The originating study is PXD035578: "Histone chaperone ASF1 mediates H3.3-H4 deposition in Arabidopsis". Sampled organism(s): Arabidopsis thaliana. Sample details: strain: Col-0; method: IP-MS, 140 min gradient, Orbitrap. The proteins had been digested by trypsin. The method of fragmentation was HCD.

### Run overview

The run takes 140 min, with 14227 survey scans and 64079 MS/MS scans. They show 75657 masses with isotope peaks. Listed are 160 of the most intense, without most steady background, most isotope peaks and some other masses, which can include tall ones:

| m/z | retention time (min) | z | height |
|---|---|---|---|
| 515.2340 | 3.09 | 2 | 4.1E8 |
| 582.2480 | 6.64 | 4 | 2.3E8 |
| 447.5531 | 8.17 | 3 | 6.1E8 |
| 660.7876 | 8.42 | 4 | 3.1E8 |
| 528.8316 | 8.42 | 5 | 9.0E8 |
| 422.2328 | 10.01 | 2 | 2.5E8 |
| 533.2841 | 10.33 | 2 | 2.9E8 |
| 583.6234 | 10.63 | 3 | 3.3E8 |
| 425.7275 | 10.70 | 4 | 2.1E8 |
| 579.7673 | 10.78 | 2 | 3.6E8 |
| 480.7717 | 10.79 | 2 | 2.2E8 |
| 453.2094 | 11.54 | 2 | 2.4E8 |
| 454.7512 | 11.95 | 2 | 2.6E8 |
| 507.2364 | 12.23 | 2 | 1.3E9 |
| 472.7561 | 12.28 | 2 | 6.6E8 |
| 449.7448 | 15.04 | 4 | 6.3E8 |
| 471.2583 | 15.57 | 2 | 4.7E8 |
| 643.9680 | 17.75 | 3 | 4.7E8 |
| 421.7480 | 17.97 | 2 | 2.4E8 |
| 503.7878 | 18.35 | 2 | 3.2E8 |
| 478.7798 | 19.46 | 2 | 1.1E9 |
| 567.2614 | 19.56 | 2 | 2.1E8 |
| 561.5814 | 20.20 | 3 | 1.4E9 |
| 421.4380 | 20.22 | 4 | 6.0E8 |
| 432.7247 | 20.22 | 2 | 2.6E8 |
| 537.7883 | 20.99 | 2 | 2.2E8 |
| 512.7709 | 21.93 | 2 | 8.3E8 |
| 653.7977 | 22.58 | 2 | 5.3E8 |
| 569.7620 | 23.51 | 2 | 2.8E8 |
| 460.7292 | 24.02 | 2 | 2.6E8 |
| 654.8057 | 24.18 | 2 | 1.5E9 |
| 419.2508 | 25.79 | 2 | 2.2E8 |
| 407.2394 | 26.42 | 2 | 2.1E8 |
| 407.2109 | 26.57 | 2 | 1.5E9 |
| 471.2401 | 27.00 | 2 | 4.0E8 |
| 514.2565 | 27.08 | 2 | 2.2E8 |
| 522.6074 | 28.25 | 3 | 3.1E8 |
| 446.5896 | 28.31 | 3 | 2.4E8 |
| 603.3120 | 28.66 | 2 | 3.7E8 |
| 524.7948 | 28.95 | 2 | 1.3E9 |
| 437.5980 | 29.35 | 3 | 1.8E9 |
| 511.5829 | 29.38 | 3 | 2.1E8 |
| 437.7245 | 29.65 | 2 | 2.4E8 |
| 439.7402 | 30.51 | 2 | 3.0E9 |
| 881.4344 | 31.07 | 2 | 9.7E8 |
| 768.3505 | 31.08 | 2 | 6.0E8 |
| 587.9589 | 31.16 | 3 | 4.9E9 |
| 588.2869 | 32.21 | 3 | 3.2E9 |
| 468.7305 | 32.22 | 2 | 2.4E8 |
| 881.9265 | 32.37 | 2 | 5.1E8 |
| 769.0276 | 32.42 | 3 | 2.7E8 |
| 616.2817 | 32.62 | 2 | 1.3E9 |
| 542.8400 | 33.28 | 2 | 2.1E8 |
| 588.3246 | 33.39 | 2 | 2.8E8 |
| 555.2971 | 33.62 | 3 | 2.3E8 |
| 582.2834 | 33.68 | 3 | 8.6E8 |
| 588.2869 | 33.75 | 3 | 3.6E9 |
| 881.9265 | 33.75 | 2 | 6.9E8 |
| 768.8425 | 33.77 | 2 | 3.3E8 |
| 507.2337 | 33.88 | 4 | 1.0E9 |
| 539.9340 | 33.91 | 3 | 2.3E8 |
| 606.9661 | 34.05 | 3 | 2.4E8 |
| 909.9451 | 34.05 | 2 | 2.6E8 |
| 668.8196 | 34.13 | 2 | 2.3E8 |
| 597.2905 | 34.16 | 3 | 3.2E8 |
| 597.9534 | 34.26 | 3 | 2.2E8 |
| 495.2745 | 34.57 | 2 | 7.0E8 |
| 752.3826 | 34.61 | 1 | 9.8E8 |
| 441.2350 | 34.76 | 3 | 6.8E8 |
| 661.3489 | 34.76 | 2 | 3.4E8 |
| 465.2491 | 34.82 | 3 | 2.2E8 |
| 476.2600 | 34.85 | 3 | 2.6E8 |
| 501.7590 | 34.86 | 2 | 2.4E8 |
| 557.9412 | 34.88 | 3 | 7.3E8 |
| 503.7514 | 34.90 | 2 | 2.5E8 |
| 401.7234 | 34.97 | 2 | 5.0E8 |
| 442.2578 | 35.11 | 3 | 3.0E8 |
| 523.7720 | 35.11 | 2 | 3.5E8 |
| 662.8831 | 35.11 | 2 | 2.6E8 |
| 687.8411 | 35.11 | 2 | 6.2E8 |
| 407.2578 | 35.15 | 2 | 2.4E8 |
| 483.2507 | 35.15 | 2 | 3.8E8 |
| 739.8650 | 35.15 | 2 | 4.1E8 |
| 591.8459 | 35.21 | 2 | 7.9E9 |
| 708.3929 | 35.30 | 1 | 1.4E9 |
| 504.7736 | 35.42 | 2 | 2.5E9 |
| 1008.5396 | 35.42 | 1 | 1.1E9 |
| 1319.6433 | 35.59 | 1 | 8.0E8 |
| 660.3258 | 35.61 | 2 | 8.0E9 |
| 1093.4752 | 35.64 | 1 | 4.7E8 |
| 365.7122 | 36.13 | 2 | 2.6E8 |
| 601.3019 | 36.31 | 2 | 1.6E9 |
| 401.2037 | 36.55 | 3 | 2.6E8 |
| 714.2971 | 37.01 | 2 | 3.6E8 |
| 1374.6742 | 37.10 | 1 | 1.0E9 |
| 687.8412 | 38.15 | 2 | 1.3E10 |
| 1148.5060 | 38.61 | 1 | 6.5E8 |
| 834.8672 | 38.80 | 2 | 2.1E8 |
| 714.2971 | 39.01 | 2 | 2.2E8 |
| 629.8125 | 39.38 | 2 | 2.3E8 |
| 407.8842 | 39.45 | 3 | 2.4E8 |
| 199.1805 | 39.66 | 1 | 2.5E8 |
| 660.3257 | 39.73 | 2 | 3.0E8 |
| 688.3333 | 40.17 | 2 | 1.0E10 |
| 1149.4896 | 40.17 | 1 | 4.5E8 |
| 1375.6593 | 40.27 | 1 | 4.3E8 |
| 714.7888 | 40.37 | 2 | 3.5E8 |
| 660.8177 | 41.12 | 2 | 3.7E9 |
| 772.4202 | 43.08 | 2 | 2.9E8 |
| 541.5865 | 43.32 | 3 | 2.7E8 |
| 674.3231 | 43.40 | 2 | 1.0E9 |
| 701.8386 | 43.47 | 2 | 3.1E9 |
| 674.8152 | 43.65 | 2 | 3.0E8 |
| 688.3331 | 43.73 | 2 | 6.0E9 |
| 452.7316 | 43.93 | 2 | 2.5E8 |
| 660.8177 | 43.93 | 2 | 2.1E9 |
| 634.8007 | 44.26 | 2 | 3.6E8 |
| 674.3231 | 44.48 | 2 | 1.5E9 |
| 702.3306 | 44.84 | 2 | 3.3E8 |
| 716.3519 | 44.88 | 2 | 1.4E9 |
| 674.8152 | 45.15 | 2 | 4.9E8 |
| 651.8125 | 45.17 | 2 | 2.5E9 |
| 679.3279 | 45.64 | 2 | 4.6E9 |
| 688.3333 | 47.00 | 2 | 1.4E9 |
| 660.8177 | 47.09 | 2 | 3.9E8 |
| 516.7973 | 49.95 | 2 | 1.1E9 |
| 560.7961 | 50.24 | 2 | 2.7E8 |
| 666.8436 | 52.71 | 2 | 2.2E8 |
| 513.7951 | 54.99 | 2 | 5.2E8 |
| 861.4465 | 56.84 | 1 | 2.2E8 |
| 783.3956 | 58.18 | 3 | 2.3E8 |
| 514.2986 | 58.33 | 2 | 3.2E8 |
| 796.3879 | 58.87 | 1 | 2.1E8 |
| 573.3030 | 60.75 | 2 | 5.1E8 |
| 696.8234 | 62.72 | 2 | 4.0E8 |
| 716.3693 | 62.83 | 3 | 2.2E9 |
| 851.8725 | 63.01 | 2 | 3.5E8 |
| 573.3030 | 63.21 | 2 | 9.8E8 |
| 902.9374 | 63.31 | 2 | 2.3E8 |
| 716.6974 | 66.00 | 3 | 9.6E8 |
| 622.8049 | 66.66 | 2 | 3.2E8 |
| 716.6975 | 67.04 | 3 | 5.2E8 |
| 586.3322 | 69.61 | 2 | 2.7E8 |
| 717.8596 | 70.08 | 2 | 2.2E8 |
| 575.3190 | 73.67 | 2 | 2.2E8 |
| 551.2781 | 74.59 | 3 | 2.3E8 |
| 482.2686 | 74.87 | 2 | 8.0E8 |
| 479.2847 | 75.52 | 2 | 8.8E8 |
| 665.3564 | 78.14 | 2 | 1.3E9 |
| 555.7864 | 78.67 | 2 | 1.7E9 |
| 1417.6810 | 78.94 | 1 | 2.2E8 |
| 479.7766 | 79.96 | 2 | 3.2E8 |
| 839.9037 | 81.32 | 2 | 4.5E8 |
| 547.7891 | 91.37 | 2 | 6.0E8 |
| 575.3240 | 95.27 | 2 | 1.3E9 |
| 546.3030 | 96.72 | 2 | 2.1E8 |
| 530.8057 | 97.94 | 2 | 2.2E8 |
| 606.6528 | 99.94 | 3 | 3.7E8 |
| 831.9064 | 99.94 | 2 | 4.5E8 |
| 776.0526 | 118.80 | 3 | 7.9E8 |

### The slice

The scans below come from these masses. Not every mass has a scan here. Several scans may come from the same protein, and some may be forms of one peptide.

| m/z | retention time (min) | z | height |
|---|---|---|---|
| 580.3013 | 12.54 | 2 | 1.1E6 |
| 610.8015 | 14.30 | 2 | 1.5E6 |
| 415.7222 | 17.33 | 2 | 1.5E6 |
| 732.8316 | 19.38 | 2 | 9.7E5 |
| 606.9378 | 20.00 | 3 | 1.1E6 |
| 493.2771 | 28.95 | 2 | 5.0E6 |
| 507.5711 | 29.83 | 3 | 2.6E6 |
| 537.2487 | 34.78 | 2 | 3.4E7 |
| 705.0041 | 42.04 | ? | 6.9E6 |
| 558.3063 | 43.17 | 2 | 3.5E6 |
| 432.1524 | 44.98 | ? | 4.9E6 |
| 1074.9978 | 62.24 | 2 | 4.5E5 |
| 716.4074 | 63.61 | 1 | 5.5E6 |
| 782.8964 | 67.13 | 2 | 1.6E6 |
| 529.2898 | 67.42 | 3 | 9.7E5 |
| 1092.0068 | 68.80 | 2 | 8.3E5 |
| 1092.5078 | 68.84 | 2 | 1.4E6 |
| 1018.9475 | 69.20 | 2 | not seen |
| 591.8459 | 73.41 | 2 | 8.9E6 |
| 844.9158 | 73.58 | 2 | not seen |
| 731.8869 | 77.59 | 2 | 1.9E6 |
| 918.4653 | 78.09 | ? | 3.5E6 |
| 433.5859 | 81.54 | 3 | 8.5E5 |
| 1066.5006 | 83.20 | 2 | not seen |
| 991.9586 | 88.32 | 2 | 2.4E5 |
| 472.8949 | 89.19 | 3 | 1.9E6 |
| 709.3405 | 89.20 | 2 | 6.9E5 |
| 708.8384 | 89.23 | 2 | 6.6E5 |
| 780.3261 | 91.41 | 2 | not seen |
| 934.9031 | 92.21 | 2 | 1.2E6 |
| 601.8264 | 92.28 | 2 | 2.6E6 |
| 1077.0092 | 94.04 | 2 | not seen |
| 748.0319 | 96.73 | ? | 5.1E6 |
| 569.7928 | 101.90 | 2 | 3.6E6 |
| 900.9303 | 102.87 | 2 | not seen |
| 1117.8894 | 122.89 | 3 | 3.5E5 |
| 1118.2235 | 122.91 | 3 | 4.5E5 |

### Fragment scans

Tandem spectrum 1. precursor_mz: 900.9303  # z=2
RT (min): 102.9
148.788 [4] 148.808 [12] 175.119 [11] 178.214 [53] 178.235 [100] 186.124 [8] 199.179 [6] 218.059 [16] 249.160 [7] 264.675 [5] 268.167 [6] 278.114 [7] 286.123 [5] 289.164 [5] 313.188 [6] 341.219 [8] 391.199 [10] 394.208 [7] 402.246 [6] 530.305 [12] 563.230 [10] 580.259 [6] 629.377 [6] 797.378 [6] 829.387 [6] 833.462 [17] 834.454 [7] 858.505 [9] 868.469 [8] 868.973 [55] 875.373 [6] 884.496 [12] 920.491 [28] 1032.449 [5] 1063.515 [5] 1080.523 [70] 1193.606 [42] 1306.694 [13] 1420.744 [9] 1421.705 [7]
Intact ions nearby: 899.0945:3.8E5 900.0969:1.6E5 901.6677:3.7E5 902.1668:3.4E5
Best candidate: GC[Carbamidomethyl]YNLLC[Carbamidomethyl]SGFVQINR [99%]
What each peak is: 175.12 -> y1, 289.16 -> y2, 402.25 -> y3, 530.31 -> y4, 629.38 -> y5, 833.46 -> y7, 920.49 -> y8, 1080.52 -> y9, 1193.61 -> y10, 1306.69 -> y11, 1420.74 -> y12, 218.06 -> b2, 341.22 -> internal-NLL, 391.20 -> internal-YNL

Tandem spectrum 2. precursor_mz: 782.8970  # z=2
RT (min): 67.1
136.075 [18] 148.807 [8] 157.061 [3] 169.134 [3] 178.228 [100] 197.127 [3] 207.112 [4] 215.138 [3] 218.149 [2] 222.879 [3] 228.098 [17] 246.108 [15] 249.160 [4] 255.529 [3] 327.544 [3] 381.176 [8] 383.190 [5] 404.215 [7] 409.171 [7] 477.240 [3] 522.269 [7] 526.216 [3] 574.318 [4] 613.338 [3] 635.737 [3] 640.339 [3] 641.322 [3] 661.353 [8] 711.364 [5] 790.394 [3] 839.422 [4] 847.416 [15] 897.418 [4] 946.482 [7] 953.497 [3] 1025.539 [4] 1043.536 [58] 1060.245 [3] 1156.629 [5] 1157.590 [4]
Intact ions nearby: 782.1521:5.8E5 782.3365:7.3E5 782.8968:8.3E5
Best candidate: SSAYLPVGESGLAGEK [99%]
What each peak is: 404.22 -> y4, 574.32 -> y6, 661.35 -> y7, 790.39 -> y8, 847.42 -> y9, 946.48 -> y10, 1043.54 -> y11, 522.27 -> y11²⁺, 1156.63 -> y12, 246.11 -> b3, 409.17 -> b4, 157.06 -> b2-H2O, 228.10 -> b3-H2O, 381.18 -> a4, 169.13 -> internal-PV-CO, 197.13 -> internal-PV, 383.19 -> internal-PVGE, 136.08 -> imm(Y)

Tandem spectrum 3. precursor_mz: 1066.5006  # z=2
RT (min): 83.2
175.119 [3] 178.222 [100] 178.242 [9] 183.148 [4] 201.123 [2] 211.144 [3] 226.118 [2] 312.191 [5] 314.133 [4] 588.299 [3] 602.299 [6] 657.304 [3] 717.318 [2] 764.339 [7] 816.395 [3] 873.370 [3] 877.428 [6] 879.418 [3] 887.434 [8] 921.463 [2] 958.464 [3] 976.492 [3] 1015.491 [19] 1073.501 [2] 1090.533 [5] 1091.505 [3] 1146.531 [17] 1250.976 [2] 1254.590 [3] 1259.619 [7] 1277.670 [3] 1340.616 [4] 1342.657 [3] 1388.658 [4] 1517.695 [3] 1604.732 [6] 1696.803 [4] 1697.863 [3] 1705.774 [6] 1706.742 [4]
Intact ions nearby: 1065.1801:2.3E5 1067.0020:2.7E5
Best candidate: TDPITSEEIMGAAVDNNQAR [99%]
What each peak is: 175.12 -> y1, 602.30 -> y5, 717.32 -> y6, 816.40 -> y7, 887.43 -> y8, 958.46 -> y9, 1015.49 -> y10, 1146.53 -> y11, 1259.62 -> y12, 1388.66 -> y13, 1517.70 -> y14, 1604.73 -> y15, 1705.77 -> y16, 314.13 -> b3, 873.37 -> b8, 312.19 -> internal-PIT, 657.30 -> internal-PITSEE

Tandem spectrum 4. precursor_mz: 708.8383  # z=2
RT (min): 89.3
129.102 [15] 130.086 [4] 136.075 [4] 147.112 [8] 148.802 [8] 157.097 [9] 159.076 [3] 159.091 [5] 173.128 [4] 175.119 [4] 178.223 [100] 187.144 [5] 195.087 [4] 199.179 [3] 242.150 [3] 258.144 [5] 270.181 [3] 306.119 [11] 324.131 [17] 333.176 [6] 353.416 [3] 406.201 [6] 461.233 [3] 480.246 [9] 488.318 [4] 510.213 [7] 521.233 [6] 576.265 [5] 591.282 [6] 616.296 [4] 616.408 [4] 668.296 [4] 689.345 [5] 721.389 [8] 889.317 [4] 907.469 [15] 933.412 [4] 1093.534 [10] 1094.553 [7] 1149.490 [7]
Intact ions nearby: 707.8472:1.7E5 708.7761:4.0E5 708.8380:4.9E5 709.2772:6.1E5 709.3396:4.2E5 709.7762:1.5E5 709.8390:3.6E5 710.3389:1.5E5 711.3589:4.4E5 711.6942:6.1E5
Best candidate: EGHWWLQFGEK [99%]
What each peak is: 147.11 -> y1, 333.18 -> y3, 480.25 -> y4, 721.39 -> y6, 907.47 -> y7, 324.13 -> b3, 510.21 -> b4, 129.10 -> y1-H2O, 130.09 -> y1-NH3, 258.14 -> y2-H2O, 591.28 -> y5-NH3, 306.12 -> b3-H2O, 159.08 -> a2, 159.09 -> imm(W)

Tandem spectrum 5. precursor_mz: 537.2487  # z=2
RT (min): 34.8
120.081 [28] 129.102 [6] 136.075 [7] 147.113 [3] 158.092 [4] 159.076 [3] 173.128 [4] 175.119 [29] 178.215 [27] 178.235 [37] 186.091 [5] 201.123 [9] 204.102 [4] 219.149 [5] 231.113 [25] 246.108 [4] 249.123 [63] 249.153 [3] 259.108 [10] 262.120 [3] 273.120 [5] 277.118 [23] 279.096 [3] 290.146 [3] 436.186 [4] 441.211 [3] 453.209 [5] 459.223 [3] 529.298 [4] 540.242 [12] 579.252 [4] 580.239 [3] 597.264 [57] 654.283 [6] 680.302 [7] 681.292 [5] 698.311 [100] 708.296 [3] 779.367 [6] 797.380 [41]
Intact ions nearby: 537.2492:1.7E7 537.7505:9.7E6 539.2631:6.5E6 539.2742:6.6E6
Best candidate: EFVTGSYDR [99%]
What each peak is: 175.12 -> y1, 290.15 -> y2, 453.21 -> y3, 540.24 -> y4, 597.26 -> y5, 698.31 -> y6, 797.38 -> y7, 277.12 -> b2, 158.09 -> y1-NH3, 273.12 -> y2-NH3, 436.19 -> y3-NH3, 579.25 -> y5-H2O, 580.24 -> y5-NH3, 680.30 -> y6-H2O, 779.37 -> y7-H2O, 259.11 -> b2-H2O, 459.22 -> b4-H2O, 249.12 -> a2, 159.08 -> internal-TG, 173.13 -> internal-VT-CO, 201.12 -> internal-VT, 246.11 -> internal-TGS, 279.10 -> internal-YD, 120.08 -> imm(F), 136.08 -> imm(Y)

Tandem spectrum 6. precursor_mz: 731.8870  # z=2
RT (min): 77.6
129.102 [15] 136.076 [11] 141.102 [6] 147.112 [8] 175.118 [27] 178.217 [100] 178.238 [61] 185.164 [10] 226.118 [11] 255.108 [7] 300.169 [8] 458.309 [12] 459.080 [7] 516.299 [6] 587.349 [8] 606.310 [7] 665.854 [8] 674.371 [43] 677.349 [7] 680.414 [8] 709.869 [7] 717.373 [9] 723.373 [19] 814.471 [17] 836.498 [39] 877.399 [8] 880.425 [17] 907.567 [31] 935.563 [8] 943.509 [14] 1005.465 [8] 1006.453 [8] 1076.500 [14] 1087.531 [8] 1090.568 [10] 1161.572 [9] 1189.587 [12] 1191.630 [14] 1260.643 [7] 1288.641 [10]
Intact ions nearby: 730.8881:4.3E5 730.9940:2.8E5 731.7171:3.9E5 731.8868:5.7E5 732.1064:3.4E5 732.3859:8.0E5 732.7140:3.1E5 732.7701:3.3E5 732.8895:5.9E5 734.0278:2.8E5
Best candidate: DRTFEQVEAIVR [99%]
What each peak is: 175.12 -> y1, 458.31 -> y4, 587.35 -> y5, 814.47 -> y7, 943.51 -> y8, 1090.57 -> y9, 1191.63 -> y10, 674.37 -> y11²⁺, 1005.47 -> b8, 1076.50 -> b9, 1189.59 -> b10, 1288.64 -> b11, 665.85 -> y11-NH3²⁺, 255.11 -> b2-NH3, 723.37 -> precursor-NH3²⁺

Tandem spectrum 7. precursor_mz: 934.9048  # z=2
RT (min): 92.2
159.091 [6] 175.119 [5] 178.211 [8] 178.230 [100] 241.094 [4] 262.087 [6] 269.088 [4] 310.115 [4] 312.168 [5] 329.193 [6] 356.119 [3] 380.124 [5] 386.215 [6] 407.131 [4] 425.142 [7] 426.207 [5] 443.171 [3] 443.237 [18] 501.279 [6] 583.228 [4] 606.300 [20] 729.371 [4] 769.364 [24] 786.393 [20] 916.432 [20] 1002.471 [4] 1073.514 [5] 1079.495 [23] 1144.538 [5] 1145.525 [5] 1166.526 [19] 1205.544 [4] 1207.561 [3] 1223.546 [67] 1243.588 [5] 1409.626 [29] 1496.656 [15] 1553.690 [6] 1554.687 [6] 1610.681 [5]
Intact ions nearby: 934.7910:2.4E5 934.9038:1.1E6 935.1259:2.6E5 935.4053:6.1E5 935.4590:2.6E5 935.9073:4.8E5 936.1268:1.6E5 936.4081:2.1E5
Best candidate: SGNGGSWGSYFYYGGPGR [99%]
What each peak is: 175.12 -> y1, 329.19 -> y3, 386.22 -> y4, 443.24 -> y5, 606.30 -> y6, 769.36 -> y7, 916.43 -> y8, 1079.50 -> y9, 1166.53 -> y10, 1223.55 -> y11, 1409.63 -> y12, 1496.66 -> y13, 1553.69 -> y14, 312.17 -> y3-NH3, 426.21 -> y5-NH3, 1205.54 -> y11-H2O, 241.09 -> b3-H2O, 356.12 -> b5-NH3, 159.09 -> imm(W), 1554.69 -> y14 isotope

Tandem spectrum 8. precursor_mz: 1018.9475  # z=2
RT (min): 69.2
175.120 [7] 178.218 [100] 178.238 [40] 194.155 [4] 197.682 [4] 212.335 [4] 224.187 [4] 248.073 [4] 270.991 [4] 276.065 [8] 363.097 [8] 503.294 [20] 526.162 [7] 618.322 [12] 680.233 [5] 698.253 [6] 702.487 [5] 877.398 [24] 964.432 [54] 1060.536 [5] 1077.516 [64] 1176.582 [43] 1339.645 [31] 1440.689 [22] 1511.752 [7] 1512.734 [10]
Best candidate: YSC[Carbamidomethyl]DATYVISGSDDTNLR [99%]
What each peak is: 175.12 -> y1, 503.29 -> y4, 618.32 -> y5, 877.40 -> y8, 964.43 -> y9, 1077.52 -> y10, 1176.58 -> y11, 1339.65 -> y12, 1440.69 -> y13, 1511.75 -> y14, 526.16 -> b4, 698.25 -> b6, 680.23 -> b6-H2O, 248.07 -> internal-SC[Carbamidomethyl], 276.07 -> internal-C[Carbamidomethyl]D, 363.10 -> internal-SC[Carbamidomethyl]D

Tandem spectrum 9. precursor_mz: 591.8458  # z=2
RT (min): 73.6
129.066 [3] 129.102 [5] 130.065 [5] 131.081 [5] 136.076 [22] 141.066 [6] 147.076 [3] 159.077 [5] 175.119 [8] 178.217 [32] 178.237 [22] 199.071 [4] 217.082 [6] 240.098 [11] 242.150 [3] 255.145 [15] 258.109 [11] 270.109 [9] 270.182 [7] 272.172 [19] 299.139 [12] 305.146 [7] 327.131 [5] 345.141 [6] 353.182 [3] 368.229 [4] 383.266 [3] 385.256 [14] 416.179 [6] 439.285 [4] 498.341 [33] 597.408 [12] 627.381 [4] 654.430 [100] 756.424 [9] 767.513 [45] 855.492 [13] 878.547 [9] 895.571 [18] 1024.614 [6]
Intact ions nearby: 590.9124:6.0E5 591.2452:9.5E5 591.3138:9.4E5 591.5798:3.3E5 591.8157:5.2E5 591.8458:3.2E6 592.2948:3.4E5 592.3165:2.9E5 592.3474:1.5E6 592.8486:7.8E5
Best candidate: ASEQLGVILPR [99%]
What each peak is: 175.12 -> y1, 272.17 -> y2, 385.26 -> y3, 498.34 -> y4, 597.41 -> y5, 654.43 -> y6, 767.51 -> y7, 895.57 -> y8, 1024.61 -> y9, 159.08 -> b2, 416.18 -> b4, 255.15 -> y2-NH3, 368.23 -> y3-NH3, 878.55 -> y8-NH3, 141.07 -> b2-H2O, 270.11 -> b3-H2O, 131.08 -> a2, 199.07 -> internal-SE-H2O, 217.08 -> internal-SE, 240.10 -> internal-EQ-H2O, 242.15 -> internal-QL, 258.11 -> internal-EQ, 270.18 -> internal-LGV, 327.13 -> internal-SEQ-H2O, 345.14 -> internal-SEQ, 383.27 -> internal-LGVI

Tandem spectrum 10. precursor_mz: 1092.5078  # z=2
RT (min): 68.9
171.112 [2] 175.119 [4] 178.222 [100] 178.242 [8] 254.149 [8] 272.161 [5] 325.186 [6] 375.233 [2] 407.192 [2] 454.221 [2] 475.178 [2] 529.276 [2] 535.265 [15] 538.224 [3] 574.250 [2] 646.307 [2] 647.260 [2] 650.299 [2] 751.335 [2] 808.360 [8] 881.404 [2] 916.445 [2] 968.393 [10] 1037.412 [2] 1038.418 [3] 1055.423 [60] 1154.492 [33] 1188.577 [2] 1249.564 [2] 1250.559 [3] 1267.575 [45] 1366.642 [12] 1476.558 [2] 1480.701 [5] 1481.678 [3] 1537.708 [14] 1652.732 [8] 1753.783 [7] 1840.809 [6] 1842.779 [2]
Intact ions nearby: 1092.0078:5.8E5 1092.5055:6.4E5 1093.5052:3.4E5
Best candidate: GLTASTDGNVLVSC[Carbamidomethyl]GTDC[Carbamidomethyl]TVR selected as M+1 [99%]
What each peak is: 175.12 -> y1, 375.23 -> y3, 535.27 -> y4, 751.34 -> y6, 808.36 -> y7, 968.39 -> y8, 1055.42 -> y9, 1154.49 -> y10, 1267.58 -> y11, 1366.64 -> y12, 1537.71 -> y14, 1652.73 -> y15, 1753.78 -> y16, 1840.81 -> y17, 171.11 -> b2, 272.16 -> b3, 646.31 -> b7, 916.45 -> b10, 1037.41 -> y9-H2O, 1249.56 -> y11-H2O, 1250.56 -> y11-NH3, 254.15 -> b3-H2O, 325.19 -> b4-H2O, 1038.42 -> y9-H2O isotope

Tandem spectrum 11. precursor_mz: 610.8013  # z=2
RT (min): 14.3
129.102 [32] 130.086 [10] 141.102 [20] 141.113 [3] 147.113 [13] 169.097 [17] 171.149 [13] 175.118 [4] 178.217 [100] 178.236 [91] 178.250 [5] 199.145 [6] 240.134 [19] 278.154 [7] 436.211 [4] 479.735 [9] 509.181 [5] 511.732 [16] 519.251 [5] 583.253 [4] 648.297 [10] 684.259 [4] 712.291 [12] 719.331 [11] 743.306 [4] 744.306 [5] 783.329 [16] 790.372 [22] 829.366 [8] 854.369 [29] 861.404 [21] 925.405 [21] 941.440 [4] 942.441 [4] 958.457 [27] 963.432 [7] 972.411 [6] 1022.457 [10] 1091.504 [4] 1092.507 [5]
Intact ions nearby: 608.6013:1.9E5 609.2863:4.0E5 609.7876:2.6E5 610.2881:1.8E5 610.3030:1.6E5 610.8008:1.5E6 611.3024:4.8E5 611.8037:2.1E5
Best candidate: VVPAAAEM[Oxidation]SSSR [99%]
What each peak is: 175.12 -> y1, 436.21 -> y4, 583.25 -> y5, 712.29 -> y6, 783.33 -> y7, 854.37 -> y8, 925.41 -> y9, 1022.46 -> y10, 511.73 -> y10²⁺, 199.15 -> b2, 519.25 -> y5-CH4SO, 648.30 -> y6-CH4SO, 719.33 -> y7-CH4SO, 790.37 -> y8-CH4SO, 861.40 -> y9-CH4SO, 958.46 -> y10-CH4SO, 479.74 -> y10-CH4SO²⁺, 941.44 -> b10-H2O, 171.15 -> a2, 240.13 -> internal-PAA, 942.44 -> b10-H2O isotope

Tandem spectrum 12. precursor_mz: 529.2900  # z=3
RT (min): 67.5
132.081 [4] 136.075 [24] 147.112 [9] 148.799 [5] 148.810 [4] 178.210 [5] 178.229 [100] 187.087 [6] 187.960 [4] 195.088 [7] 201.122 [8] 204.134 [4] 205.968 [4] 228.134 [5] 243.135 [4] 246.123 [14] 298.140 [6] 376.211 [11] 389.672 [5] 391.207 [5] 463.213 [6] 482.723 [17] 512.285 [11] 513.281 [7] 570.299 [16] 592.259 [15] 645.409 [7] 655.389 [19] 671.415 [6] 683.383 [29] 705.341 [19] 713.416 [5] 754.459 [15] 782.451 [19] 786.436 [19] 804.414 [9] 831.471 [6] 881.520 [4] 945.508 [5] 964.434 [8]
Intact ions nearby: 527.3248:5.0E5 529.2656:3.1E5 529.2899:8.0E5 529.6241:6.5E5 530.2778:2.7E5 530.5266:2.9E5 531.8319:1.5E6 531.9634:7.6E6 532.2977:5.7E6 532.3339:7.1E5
Best candidate: RLQDGLVVLENDSK [99%]
What each peak is: 147.11 -> y1, 463.21 -> y4, 592.26 -> y5, 705.34 -> y6, 804.41 -> y7, 513.28 -> b4, 570.30 -> b5, 683.38 -> b6, 782.45 -> b7, 881.52 -> b8, 655.39 -> a6, 754.46 -> a7

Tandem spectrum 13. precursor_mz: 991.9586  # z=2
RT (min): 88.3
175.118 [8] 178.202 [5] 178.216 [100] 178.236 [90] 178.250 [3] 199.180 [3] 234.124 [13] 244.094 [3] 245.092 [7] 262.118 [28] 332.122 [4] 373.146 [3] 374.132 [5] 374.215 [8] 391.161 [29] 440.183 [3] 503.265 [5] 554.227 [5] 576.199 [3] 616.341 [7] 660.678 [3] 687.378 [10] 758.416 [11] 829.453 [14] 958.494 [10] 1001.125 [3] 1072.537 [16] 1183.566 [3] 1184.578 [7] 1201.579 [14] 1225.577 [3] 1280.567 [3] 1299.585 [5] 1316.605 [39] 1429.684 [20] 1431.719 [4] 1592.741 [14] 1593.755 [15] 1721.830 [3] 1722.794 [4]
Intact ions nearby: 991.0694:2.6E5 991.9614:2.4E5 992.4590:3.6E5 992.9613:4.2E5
Best candidate: NFEYIDENEAAALEAQR [99%]
What each peak is: 175.12 -> y1, 374.22 -> y3, 616.34 -> y5, 687.38 -> y6, 758.42 -> y7, 829.45 -> y8, 958.49 -> y9, 1072.54 -> y10, 1201.58 -> y11, 1316.61 -> y12, 1429.68 -> y13, 1592.74 -> y14, 262.12 -> b2, 391.16 -> b3, 554.23 -> b4, 1183.57 -> y11-H2O, 1299.59 -> y12-NH3, 245.09 -> b2-NH3, 373.15 -> b3-H2O, 374.13 -> b3-NH3, 234.12 -> a2, 244.09 -> internal-EN, 440.18 -> internal-FEY, 1593.76 -> y14 isotope

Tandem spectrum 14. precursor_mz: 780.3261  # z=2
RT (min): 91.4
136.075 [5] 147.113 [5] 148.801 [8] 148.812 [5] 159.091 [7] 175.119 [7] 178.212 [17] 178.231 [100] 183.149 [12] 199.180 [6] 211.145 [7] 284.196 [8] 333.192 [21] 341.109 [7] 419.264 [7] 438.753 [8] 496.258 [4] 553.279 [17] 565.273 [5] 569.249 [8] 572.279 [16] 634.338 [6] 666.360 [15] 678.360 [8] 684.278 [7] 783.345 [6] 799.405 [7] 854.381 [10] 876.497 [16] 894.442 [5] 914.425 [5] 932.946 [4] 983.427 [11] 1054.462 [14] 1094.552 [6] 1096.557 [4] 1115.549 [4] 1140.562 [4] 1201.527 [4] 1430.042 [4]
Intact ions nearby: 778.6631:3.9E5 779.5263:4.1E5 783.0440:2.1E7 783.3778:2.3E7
Best candidate: ENDFAEAVDC[Carbamidomethyl]FSR [99%]
What each peak is: 175.12 -> y1, 569.25 -> y4, 684.28 -> y5, 783.35 -> y6, 854.38 -> y7, 983.43 -> y8, 1054.46 -> y9, 1201.53 -> y10, 341.11 -> b3-H2O

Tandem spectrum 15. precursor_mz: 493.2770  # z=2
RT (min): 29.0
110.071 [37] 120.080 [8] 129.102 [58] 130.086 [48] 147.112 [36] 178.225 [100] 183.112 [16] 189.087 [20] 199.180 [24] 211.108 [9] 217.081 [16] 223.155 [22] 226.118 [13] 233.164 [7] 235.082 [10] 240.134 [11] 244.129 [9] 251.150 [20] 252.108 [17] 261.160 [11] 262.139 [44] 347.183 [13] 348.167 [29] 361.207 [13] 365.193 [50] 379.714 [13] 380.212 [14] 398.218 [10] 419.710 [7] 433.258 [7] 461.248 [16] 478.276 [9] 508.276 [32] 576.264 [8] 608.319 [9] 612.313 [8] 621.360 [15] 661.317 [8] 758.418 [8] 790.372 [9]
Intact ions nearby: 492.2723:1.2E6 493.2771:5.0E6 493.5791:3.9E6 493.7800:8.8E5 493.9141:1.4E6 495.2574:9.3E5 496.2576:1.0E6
Best candidate: LNHIFVDK [99%]
What each peak is: 147.11 -> y1, 262.14 -> y2, 361.21 -> y3, 508.28 -> y4, 621.36 -> y5, 758.42 -> y6, 379.71 -> y6²⁺, 365.19 -> b3, 478.28 -> b4, 129.10 -> y1-H2O, 130.09 -> y1-NH3, 244.13 -> y2-H2O, 211.11 -> b2-NH3, 347.18 -> b3-H2O, 348.17 -> b3-NH3, 461.25 -> b4-NH3, 608.32 -> b5-NH3, 223.16 -> internal-HI-CO, 233.16 -> internal-IF-CO, 251.15 -> internal-HI, 252.11 -> internal-NH, 261.16 -> internal-IF, 398.22 -> internal-HIF, 110.07 -> imm(H), 120.08 -> imm(F)

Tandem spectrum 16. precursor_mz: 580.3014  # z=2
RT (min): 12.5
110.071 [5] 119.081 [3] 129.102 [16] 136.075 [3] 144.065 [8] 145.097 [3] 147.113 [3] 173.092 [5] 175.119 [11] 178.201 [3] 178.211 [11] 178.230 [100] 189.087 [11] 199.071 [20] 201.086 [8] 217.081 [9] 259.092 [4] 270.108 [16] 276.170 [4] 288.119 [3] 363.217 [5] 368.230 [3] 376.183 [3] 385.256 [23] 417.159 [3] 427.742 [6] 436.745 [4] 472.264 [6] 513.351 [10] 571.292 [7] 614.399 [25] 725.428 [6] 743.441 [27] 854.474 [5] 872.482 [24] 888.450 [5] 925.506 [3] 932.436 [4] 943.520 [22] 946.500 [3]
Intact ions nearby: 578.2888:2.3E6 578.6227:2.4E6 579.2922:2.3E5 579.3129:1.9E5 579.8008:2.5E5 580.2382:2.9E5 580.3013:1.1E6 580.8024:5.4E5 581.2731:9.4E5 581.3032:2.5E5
Best candidate: DTAEETKPLR [99%]
What each peak is: 175.12 -> y1, 385.26 -> y3, 513.35 -> y4, 614.40 -> y5, 743.44 -> y6, 872.48 -> y7, 436.75 -> y7²⁺, 943.52 -> y8, 472.26 -> y8²⁺, 217.08 -> b2, 288.12 -> b3, 417.16 -> b4, 368.23 -> y3-NH3, 725.43 -> y6-H2O, 363.22 -> y6-H2O²⁺, 854.47 -> y7-H2O, 427.74 -> y7-H2O²⁺, 925.51 -> y8-H2O, 199.07 -> b2-H2O, 270.11 -> b3-H2O, 189.09 -> a2, 571.29 -> precursor-H2O²⁺, 145.10 -> internal-TA-CO, 173.09 -> internal-TA, 201.09 -> internal-AE, 259.09 -> internal-EE

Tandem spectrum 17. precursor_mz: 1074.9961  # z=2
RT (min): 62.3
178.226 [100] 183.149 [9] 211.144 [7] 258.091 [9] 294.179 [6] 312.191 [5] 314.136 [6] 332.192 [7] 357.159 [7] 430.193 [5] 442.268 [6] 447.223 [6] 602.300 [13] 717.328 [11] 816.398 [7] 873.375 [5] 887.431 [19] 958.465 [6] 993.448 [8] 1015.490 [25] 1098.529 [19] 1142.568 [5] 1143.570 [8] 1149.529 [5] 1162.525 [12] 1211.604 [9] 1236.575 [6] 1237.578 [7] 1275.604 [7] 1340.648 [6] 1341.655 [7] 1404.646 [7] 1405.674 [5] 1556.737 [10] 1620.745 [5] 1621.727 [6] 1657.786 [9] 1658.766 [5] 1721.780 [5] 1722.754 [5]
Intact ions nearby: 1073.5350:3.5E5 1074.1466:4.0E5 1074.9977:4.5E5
Best candidate: TDPITSEEIM[Oxidation]GAAVDNNQAR selected as M+1 [99%]
What each peak is: 602.30 -> y5, 717.33 -> y6, 816.40 -> y7, 887.43 -> y8, 958.47 -> y9, 1015.49 -> y10, 1162.53 -> y11, 1275.60 -> y12, 1404.65 -> y13, 1620.75 -> y15, 1721.78 -> y16, 314.14 -> b3, 873.38 -> b8, 1098.53 -> y11-CH4SO, 1211.60 -> y12-CH4SO, 1340.65 -> y13-CH4SO, 1556.74 -> y15-CH4SO, 294.18 -> internal-PIT-H2O, 312.19 -> internal-PIT, 1341.66 -> y13-CH4SO isotope

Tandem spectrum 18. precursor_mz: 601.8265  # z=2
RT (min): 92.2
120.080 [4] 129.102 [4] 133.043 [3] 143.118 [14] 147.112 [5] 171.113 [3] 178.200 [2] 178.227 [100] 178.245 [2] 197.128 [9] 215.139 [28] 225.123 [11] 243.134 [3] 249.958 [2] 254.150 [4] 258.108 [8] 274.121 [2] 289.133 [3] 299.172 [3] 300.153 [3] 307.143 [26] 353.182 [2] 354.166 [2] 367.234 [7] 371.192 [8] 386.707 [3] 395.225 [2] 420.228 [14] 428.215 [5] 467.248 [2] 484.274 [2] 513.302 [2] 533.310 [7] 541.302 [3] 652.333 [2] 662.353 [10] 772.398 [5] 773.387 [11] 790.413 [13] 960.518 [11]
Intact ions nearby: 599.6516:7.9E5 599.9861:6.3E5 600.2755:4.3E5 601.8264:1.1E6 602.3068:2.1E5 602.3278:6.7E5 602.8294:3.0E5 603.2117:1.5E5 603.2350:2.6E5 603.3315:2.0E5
Best candidate: ELGIQELIC[Carbamidomethyl]K [99%]
What each peak is: 147.11 -> y1, 307.14 -> y2, 420.23 -> y3, 533.31 -> y4, 662.35 -> y5, 790.41 -> y6, 960.52 -> y8, 243.13 -> b2, 300.15 -> b3, 541.30 -> b5, 129.10 -> y1-H2O, 289.13 -> y2-H2O, 772.40 -> y6-H2O, 773.39 -> y6-NH3, 386.71 -> y6-H2O²⁺, 225.12 -> b2-H2O, 395.23 -> b4-H2O, 652.33 -> b6-H2O, 215.14 -> a2, 513.30 -> a5, 143.12 -> internal-LG-CO, 171.11 -> internal-LG, 258.11 -> internal-QE, 274.12 -> internal-IC[Carbamidomethyl], 299.17 -> internal-GIQ, 353.18 -> internal-IQE-H2O, 371.19 -> internal-IQE, 428.22 -> internal-GIQE, 484.27 -> internal-IQEL, 133.04 -> imm(C(cam))

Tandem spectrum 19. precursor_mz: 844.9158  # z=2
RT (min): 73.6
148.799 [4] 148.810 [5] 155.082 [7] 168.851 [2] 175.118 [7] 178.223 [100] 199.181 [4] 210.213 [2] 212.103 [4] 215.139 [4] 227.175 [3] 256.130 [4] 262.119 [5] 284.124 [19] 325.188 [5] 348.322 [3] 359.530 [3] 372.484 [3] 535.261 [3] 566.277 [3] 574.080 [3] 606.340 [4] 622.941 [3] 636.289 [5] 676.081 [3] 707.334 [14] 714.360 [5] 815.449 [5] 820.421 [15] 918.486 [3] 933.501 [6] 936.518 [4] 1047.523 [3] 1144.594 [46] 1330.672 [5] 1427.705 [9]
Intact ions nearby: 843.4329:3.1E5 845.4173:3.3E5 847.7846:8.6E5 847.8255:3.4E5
Best candidate: FNPGEPNLLATSASDR [99%]
What each peak is: 175.12 -> y1, 636.29 -> y6, 707.33 -> y7, 820.42 -> y8, 933.50 -> y9, 1047.52 -> y10, 1144.59 -> y11, 1330.67 -> y13, 1427.71 -> y14, 714.36 -> y14²⁺, 262.12 -> b2, 284.12 -> internal-PGE, 325.19 -> internal-PNL

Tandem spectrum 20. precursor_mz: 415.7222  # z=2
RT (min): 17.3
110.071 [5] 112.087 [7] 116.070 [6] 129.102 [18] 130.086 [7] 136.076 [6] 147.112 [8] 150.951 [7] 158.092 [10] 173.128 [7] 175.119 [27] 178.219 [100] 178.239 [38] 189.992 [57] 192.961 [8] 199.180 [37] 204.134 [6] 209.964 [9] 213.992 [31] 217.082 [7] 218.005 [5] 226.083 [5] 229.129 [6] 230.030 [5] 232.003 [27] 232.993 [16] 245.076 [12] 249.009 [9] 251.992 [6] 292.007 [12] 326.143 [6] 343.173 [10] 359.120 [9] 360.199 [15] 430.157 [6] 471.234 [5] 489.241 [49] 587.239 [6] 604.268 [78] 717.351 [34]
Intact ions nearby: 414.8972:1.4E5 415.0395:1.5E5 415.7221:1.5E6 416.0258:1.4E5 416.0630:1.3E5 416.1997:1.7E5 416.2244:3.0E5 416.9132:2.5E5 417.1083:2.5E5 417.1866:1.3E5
Best candidate: LLDENAR [99%]
What each peak is: 175.12 -> y1, 360.20 -> y3, 489.24 -> y4, 604.27 -> y5, 717.35 -> y6, 158.09 -> y1-NH3, 229.13 -> y2-NH3, 343.17 -> y3-NH3, 471.23 -> y4-H2O, 587.24 -> y5-NH3, 199.18 -> a2, 359.12 -> internal-DEN, 430.16 -> internal-DENA, 112.09 -> imm(R-NH3)

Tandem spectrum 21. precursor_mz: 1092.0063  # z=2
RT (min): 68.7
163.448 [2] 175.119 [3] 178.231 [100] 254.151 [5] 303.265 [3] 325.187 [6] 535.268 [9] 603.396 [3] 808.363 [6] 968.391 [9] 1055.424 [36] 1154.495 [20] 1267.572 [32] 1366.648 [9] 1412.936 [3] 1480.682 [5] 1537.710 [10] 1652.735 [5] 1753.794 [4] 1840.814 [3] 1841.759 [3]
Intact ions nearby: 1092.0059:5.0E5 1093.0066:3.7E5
Best candidate: GLTASTDGNVLVSC[Carbamidomethyl]GTDC[Carbamidomethyl]TVR [99%]
What each peak is: 175.12 -> y1, 535.27 -> y4, 808.36 -> y7, 968.39 -> y8, 1055.42 -> y9, 1154.50 -> y10, 1267.57 -> y11, 1366.65 -> y12, 1480.68 -> y13, 1537.71 -> y14, 1652.74 -> y15, 1753.79 -> y16, 1840.81 -> y17, 254.15 -> b3-H2O, 325.19 -> b4-H2O

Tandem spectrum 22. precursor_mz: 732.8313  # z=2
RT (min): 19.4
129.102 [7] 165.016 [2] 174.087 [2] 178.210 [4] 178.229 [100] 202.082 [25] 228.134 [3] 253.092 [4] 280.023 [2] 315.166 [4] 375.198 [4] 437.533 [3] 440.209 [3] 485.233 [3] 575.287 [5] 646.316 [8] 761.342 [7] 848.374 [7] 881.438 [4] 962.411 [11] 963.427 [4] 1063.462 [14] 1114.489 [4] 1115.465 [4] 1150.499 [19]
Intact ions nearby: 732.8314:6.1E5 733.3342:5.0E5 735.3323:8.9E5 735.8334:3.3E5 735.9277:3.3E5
Best candidate: SNLSTNSDAAEAER [99%]
What each peak is: 375.20 -> y3, 646.32 -> y6, 761.34 -> y7, 848.37 -> y8, 962.41 -> y9, 1063.46 -> y10, 1150.50 -> y11, 202.08 -> b2, 315.17 -> b3, 485.23 -> b5-H2O, 174.09 -> a2, 228.13 -> internal-NL

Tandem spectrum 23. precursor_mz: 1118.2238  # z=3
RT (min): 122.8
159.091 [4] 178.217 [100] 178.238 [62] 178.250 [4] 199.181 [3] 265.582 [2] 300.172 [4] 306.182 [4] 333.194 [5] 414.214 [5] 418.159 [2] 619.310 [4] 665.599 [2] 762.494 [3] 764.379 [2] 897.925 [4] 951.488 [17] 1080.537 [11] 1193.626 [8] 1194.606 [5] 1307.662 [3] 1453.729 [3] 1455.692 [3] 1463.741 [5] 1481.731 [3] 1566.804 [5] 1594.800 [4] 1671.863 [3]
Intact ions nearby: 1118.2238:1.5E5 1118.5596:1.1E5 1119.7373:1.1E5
Best candidate: LWNVPRPSLEDSSISSENFIEPSATYVWK selected as M+1 [90%]
What each peak is: 333.19 -> y2, 951.49 -> y8, 1080.54 -> y9, 1193.63 -> y10, 300.17 -> b2, 414.21 -> b3, 1307.66 -> b11, 1481.73 -> b13, 1594.80 -> b14, 1463.74 -> b13-H2O, 418.16 -> internal-SSEN, 619.31 -> internal-PSATYV, 159.09 -> imm(W)

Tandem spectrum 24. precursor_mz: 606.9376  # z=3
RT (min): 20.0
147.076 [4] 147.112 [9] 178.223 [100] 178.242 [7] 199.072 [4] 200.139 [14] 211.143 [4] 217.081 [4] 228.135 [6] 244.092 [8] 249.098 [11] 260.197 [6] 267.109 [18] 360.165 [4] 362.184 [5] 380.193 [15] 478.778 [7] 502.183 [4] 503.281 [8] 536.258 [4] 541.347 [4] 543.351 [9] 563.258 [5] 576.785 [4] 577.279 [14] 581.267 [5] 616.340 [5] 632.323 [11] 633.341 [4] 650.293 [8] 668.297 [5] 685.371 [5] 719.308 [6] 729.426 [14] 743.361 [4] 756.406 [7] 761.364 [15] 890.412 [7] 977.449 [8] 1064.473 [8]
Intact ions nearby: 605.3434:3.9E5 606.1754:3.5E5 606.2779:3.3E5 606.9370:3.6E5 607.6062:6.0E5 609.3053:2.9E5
Best candidate: EHISNSSSSEEENELK [99%]
What each peak is: 147.11 -> y1, 260.20 -> y2, 503.28 -> y4, 632.32 -> y5, 761.36 -> y6, 890.41 -> y7, 977.45 -> y8, 1064.47 -> y9, 267.11 -> b2, 380.19 -> b3, 581.27 -> b5, 668.30 -> b6, 743.36 -> y6-H2O, 249.10 -> b2-H2O, 362.18 -> b3-H2O, 563.26 -> b5-H2O, 650.29 -> b6-H2O

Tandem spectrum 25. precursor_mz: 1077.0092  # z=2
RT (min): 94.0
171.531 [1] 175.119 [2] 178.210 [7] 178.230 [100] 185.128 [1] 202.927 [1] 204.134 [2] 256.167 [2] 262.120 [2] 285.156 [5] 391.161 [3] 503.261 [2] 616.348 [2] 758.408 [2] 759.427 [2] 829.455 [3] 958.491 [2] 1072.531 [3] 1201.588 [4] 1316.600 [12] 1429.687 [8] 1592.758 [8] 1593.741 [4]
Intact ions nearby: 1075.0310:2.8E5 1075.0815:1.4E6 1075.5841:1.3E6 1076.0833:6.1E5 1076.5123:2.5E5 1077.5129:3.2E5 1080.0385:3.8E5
Against scan 13, this peptide measures about 170.10 Da heavier. The peaks in common include scan 13's y7, y8, y9, y10, y11, y12, y13 and y14.
Best candidate: VANFEYIDENEAAALEAQR [99%]
What each peak is: 175.12 -> y1, 503.26 -> y4, 616.35 -> y5, 758.41 -> y7, 829.46 -> y8, 958.49 -> y9, 1072.53 -> y10, 1201.59 -> y11, 1316.60 -> y12, 1429.69 -> y13, 1592.76 -> y14, 285.16 -> b3, 256.17 -> internal-AAL, 391.16 -> internal-NFE

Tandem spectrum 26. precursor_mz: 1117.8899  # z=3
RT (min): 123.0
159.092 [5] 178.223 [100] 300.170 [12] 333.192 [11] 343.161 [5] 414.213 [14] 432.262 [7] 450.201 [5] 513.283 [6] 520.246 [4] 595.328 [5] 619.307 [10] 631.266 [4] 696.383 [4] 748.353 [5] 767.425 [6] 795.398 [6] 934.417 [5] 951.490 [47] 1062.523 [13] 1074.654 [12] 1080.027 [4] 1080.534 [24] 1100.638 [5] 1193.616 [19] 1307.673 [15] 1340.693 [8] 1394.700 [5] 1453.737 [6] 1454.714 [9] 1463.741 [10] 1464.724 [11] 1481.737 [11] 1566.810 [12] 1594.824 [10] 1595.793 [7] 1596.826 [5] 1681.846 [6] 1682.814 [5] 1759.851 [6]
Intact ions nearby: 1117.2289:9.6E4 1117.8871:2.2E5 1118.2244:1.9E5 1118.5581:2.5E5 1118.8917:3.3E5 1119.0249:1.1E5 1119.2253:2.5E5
Best candidate: LWNVPRPSLEDSSISSENFIEPSATYVWK [99%]
What each peak is: 333.19 -> y2, 432.26 -> y3, 595.33 -> y4, 951.49 -> y8, 1080.53 -> y9, 1193.62 -> y10, 1340.69 -> y11, 1454.71 -> y12, 300.17 -> b2, 414.21 -> b3, 513.28 -> b4, 1307.67 -> b11, 1394.70 -> b12, 1481.74 -> b13, 1594.82 -> b14, 1681.85 -> b15, 1080.03 -> b19²⁺, 1062.52 -> y9-H2O, 1463.74 -> b13-H2O, 1464.72 -> b13-NH3, 1453.74 -> a13, 619.31 -> internal-PSATYV, 159.09 -> imm(W)

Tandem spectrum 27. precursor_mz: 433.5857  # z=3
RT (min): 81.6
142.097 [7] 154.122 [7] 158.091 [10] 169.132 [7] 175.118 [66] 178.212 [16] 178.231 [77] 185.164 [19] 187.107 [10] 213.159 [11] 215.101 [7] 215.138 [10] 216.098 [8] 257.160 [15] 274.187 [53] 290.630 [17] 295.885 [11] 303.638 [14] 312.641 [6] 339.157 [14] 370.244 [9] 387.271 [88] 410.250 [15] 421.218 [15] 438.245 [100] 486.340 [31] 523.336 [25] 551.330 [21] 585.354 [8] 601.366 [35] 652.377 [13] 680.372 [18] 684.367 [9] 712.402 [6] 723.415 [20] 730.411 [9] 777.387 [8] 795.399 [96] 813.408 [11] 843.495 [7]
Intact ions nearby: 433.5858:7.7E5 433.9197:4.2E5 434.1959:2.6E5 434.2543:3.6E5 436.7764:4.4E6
Best candidate: EGLRIEDVLVR [99%]
What each peak is: 175.12 -> y1, 274.19 -> y2, 387.27 -> y3, 486.34 -> y4, 601.37 -> y5, 730.41 -> y6, 843.50 -> y7, 585.35 -> y10²⁺, 813.41 -> b7, 158.09 -> y1-NH3, 257.16 -> y2-NH3, 370.24 -> y3-NH3, 712.40 -> y6-H2O, 438.25 -> b4-H2O, 551.33 -> b5-H2O, 680.37 -> b6-H2O, 795.40 -> b7-H2O, 185.16 -> internal-VL-CO, 187.11 -> internal-DV-CO, 213.16 -> internal-VL, 215.10 -> internal-DV

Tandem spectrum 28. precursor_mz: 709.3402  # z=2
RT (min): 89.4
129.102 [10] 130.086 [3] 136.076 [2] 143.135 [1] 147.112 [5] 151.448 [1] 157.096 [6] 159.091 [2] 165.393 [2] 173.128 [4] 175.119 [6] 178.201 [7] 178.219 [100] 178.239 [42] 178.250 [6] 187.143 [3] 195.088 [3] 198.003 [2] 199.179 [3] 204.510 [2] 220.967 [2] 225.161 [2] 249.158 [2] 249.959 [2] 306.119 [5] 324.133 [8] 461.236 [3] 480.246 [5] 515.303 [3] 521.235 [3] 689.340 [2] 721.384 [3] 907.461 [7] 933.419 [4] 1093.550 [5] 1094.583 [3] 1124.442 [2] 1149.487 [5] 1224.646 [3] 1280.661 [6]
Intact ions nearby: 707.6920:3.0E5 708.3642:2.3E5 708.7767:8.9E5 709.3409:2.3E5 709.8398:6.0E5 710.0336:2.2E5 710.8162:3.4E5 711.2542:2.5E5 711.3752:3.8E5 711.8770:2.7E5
Best candidate: EGHWWLQFGEK selected as M+1 [90%]
What each peak is: 147.11 -> y1, 480.25 -> y4, 721.38 -> y6, 907.46 -> y7, 1093.55 -> y8, 324.13 -> b3, 129.10 -> y1-H2O, 130.09 -> y1-NH3, 306.12 -> b3-H2O, 159.09 -> imm(W)

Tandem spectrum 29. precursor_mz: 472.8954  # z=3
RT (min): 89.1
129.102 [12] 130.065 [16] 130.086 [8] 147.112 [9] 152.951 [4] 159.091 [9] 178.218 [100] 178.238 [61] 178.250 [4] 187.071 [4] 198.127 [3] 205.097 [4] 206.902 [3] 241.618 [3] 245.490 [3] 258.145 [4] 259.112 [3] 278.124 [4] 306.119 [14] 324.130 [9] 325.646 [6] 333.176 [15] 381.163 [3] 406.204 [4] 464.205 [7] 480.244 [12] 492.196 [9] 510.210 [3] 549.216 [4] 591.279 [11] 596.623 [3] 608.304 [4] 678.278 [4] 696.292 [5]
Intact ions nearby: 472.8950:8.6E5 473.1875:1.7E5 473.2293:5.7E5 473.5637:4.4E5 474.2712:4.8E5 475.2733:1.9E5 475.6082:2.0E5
Same neutral mass as scan 4, at another charge and at about the same time. Shared peaks include that scan's b3, b4, y1, y3 and y4.
Best candidate: EGHWWLQFGEK [99%]
What each peak is: 147.11 -> y1, 333.18 -> y3, 480.24 -> y4, 608.30 -> y5, 187.07 -> b2, 324.13 -> b3, 510.21 -> b4, 696.29 -> b5, 129.10 -> y1-H2O, 130.09 -> y1-NH3, 258.15 -> y2-H2O, 591.28 -> y5-NH3, 306.12 -> b3-H2O, 492.20 -> b4-H2O, 678.28 -> b5-H2O, 159.09 -> imm(W)

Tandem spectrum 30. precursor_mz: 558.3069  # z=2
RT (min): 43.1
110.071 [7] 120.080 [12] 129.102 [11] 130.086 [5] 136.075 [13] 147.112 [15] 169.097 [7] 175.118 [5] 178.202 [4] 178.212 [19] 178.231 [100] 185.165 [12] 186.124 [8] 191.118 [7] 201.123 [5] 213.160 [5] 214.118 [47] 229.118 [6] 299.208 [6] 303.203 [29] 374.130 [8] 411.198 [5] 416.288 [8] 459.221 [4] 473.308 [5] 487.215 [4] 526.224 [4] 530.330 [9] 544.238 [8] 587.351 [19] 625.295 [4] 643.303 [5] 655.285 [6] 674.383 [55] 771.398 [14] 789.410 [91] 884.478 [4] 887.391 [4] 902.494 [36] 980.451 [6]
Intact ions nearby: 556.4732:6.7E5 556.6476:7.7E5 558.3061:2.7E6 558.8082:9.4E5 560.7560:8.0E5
Best candidate: GGVIDSGGGIGVK [99%]
What each peak is: 147.11 -> y1, 303.20 -> y3, 416.29 -> y4, 473.31 -> y5, 530.33 -> y6, 587.35 -> y7, 674.38 -> y8, 789.41 -> y9, 902.49 -> y10, 214.12 -> b3, 643.30 -> b8, 129.10 -> y1-H2O, 130.09 -> y1-NH3, 771.40 -> y9-H2O, 884.48 -> y10-H2O, 625.30 -> b8-H2O, 186.12 -> a3, 185.17 -> internal-VI-CO, 201.12 -> internal-ID-CO, 213.16 -> internal-VI, 229.12 -> internal-ID

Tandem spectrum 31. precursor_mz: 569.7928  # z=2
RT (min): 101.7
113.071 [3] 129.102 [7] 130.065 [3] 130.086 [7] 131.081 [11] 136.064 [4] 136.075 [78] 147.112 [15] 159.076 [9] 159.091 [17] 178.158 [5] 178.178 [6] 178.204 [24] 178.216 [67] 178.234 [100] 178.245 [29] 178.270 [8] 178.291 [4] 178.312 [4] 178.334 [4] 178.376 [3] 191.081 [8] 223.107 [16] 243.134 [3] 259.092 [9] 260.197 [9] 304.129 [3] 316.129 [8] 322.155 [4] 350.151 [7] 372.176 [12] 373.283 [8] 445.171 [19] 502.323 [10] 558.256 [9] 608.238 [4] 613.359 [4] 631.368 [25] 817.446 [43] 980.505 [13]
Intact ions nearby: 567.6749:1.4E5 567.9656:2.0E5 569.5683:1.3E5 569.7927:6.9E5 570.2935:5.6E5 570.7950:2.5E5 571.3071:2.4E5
Best candidate: ASYWEELLK [99%]
What each peak is: 147.11 -> y1, 260.20 -> y2, 373.28 -> y3, 502.32 -> y4, 631.37 -> y5, 817.45 -> y6, 980.51 -> y7, 159.08 -> b2, 129.10 -> y1-H2O, 130.09 -> y1-NH3, 613.36 -> y5-H2O, 304.13 -> b3-H2O, 131.08 -> a2, 243.13 -> internal-EL, 259.09 -> internal-EE, 316.13 -> internal-WE, 322.16 -> internal-YW-CO, 350.15 -> internal-YW, 372.18 -> internal-EEL, 445.17 -> internal-WEE, 558.26 -> internal-WEEL, 608.24 -> internal-YWEE, 136.08 -> imm(Y), 159.09 -> imm(W)

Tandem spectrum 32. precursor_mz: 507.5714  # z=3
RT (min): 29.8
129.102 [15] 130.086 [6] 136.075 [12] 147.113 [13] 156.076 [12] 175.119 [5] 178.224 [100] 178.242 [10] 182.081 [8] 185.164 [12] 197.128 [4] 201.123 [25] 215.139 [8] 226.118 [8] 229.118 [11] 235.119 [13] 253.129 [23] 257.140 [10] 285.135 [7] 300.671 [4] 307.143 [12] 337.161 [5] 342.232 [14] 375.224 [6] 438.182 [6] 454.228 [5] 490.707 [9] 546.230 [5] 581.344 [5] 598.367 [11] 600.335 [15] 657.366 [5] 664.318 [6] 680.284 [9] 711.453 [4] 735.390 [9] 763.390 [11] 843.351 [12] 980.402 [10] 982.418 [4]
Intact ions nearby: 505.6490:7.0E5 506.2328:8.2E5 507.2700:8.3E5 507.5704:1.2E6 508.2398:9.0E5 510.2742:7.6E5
Best candidate: VEIAQHYNQMC[Carbamidomethyl]K [99%]
What each peak is: 147.11 -> y1, 307.14 -> y2, 438.18 -> y3, 680.28 -> y5, 843.35 -> y6, 980.40 -> y7, 490.71 -> y7²⁺, 229.12 -> b2, 129.10 -> y1-H2O, 130.09 -> y1-NH3, 201.12 -> a2, 337.16 -> internal-AQH, 136.08 -> imm(Y)

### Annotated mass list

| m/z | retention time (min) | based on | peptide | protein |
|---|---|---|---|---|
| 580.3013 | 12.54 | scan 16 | DTAEETKPLR | PKL |
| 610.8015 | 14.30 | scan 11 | VVPAAAEM[Oxidation]SSSR | Tetratricopeptide SHNi-TPR domain-containing protein (A0A654FW96) |
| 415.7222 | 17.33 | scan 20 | LLDENAR | PKL |
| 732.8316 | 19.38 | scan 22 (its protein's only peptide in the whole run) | SNLSTNSDAAEAER | CSLD3 (rests on one peptide) |
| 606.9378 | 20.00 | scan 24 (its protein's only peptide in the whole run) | EHISNSSSSEEENELK | At1g44810 (rests on one peptide) |
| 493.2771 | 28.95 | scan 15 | LNHIFVDK | Splicing factor, CC1-like protein (F4ILE1) |
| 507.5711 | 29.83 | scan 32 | VEIAQHYNQMC[Carbamidomethyl]K | PKL |
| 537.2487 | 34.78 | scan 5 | EFVTGSYDR | DDB1- and CUL4-associated factor 13 (A0A178UZJ7) |
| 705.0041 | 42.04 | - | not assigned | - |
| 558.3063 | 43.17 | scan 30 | GGVIDSGGGIGVK | EAF1A (or a close relative) |
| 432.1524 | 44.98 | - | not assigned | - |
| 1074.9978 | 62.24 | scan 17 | TDPITSEEIM[Oxidation]GAAVDNNQAR selected as M+1 | PKL |
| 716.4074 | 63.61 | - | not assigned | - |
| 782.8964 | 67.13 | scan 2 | SSAYLPVGESGLAGEK | EAF1A (or a close relative) |
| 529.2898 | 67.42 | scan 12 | RLQDGLVVLENDSK | EAF1A (or a close relative) |
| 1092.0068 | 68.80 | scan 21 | GLTASTDGNVLVSC[Carbamidomethyl]GTDC[Carbamidomethyl]TVR | DDB1- and CUL4-associated factor 13 (A0A178UZJ7) |
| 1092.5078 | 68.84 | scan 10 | GLTASTDGNVLVSC[Carbamidomethyl]GTDC[Carbamidomethyl]TVR selected as M+1 | DDB1- and CUL4-associated factor 13 (A0A178UZJ7) |
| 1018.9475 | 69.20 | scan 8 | YSC[Carbamidomethyl]DATYVISGSDDTNLR | DDB1- and CUL4-associated factor 13 (A0A178UZJ7) |
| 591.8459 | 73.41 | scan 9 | ASEQLGVILPR | DDB1- and CUL4-associated factor 13 (A0A178UZJ7) |
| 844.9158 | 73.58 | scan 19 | FNPGEPNLLATSASDR | DDB1- and CUL4-associated factor 13 (A0A178UZJ7) |
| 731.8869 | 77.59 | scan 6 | DRTFEQVEAIVR | PKL |
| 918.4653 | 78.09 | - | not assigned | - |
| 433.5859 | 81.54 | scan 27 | EGLRIEDVLVR | PKL |
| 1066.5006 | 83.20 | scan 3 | TDPITSEEIMGAAVDNNQAR | PKL |
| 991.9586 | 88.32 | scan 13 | NFEYIDENEAAALEAQR | PKL |
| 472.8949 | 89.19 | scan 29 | EGHWWLQFGEK | AT2G44210 protein (B9DGK6) |
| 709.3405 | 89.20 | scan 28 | EGHWWLQFGEK selected as M+1 | AT2G44210 protein (B9DGK6) |
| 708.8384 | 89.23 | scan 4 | EGHWWLQFGEK | AT2G44210 protein (B9DGK6) |
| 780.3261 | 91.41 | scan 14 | ENDFAEAVDC[Carbamidomethyl]FSR | Tetratricopeptide SHNi-TPR domain-containing protein (A0A654FW96) |
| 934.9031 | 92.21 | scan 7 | SGNGGSWGSYFYYGGPGR | AT2G44210 protein (B9DGK6) |
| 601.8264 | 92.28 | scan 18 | ELGIQELIC[Carbamidomethyl]K | PKL |
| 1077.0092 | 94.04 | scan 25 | VANFEYIDENEAAALEAQR | PKL |
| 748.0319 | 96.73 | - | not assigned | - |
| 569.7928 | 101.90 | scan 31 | ASYWEELLK | PKL |
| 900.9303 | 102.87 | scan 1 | GC[Carbamidomethyl]YNLLC[Carbamidomethyl]SGFVQINR | AT2G44210 protein (B9DGK6) |
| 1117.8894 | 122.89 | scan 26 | LWNVPRPSLEDSSISSENFIEPSATYVWK | DDB1- and CUL4-associated factor 13 (A0A178UZJ7) |
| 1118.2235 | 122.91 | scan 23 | LWNVPRPSLEDSSISSENFIEPSATYVWK selected as M+1 | DDB1- and CUL4-associated factor 13 (A0A178UZJ7) |

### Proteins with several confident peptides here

- Scans 1, 4, 7, 28 and 29: 3 peptides of AT2G44210 protein (At2g44210, B9DGK6). These scans cover residues 278-292, 323-333 and 423-440 of its 445 residues.
- Scans 2, 12 and 30: 3 peptides of Chromatin modification-related protein EAF1 A (EAF1A, F4J7T3). These scans cover residues 19-31, 301-316 and 470-483 of its 1957 residues. Each could also come from a close relative.
- Scans 3, 6, 13, 16, 17, 18, 20, 25, 27, 31 and 32: 10 peptides of CHD3-type chromatin-remodeling factor PICKLE (PKL, Q9S775). These scans cover residues 33-44, 819-837, 852-860, 1019-1029, 1097-1106, 1237-1275 and 1334-1343 of its 1384 residues.
- Scans 5, 8, 9, 10, 19, 21, 23 and 26: 6 peptides of DDB1- and CUL4-associated factor 13 (At4g28450, A0A178UZJ7). These scans cover residues 114-163, 211-226, 303-311, 340-357 and 363-373 of its 452 residues.
- Scans 11 and 14: 2 peptides of Tetratricopeptide SHNi-TPR domain-containing protein (At4g37210, A0A654FW96). These scans cover residues 93-105 and 407-418 of its 492 residues.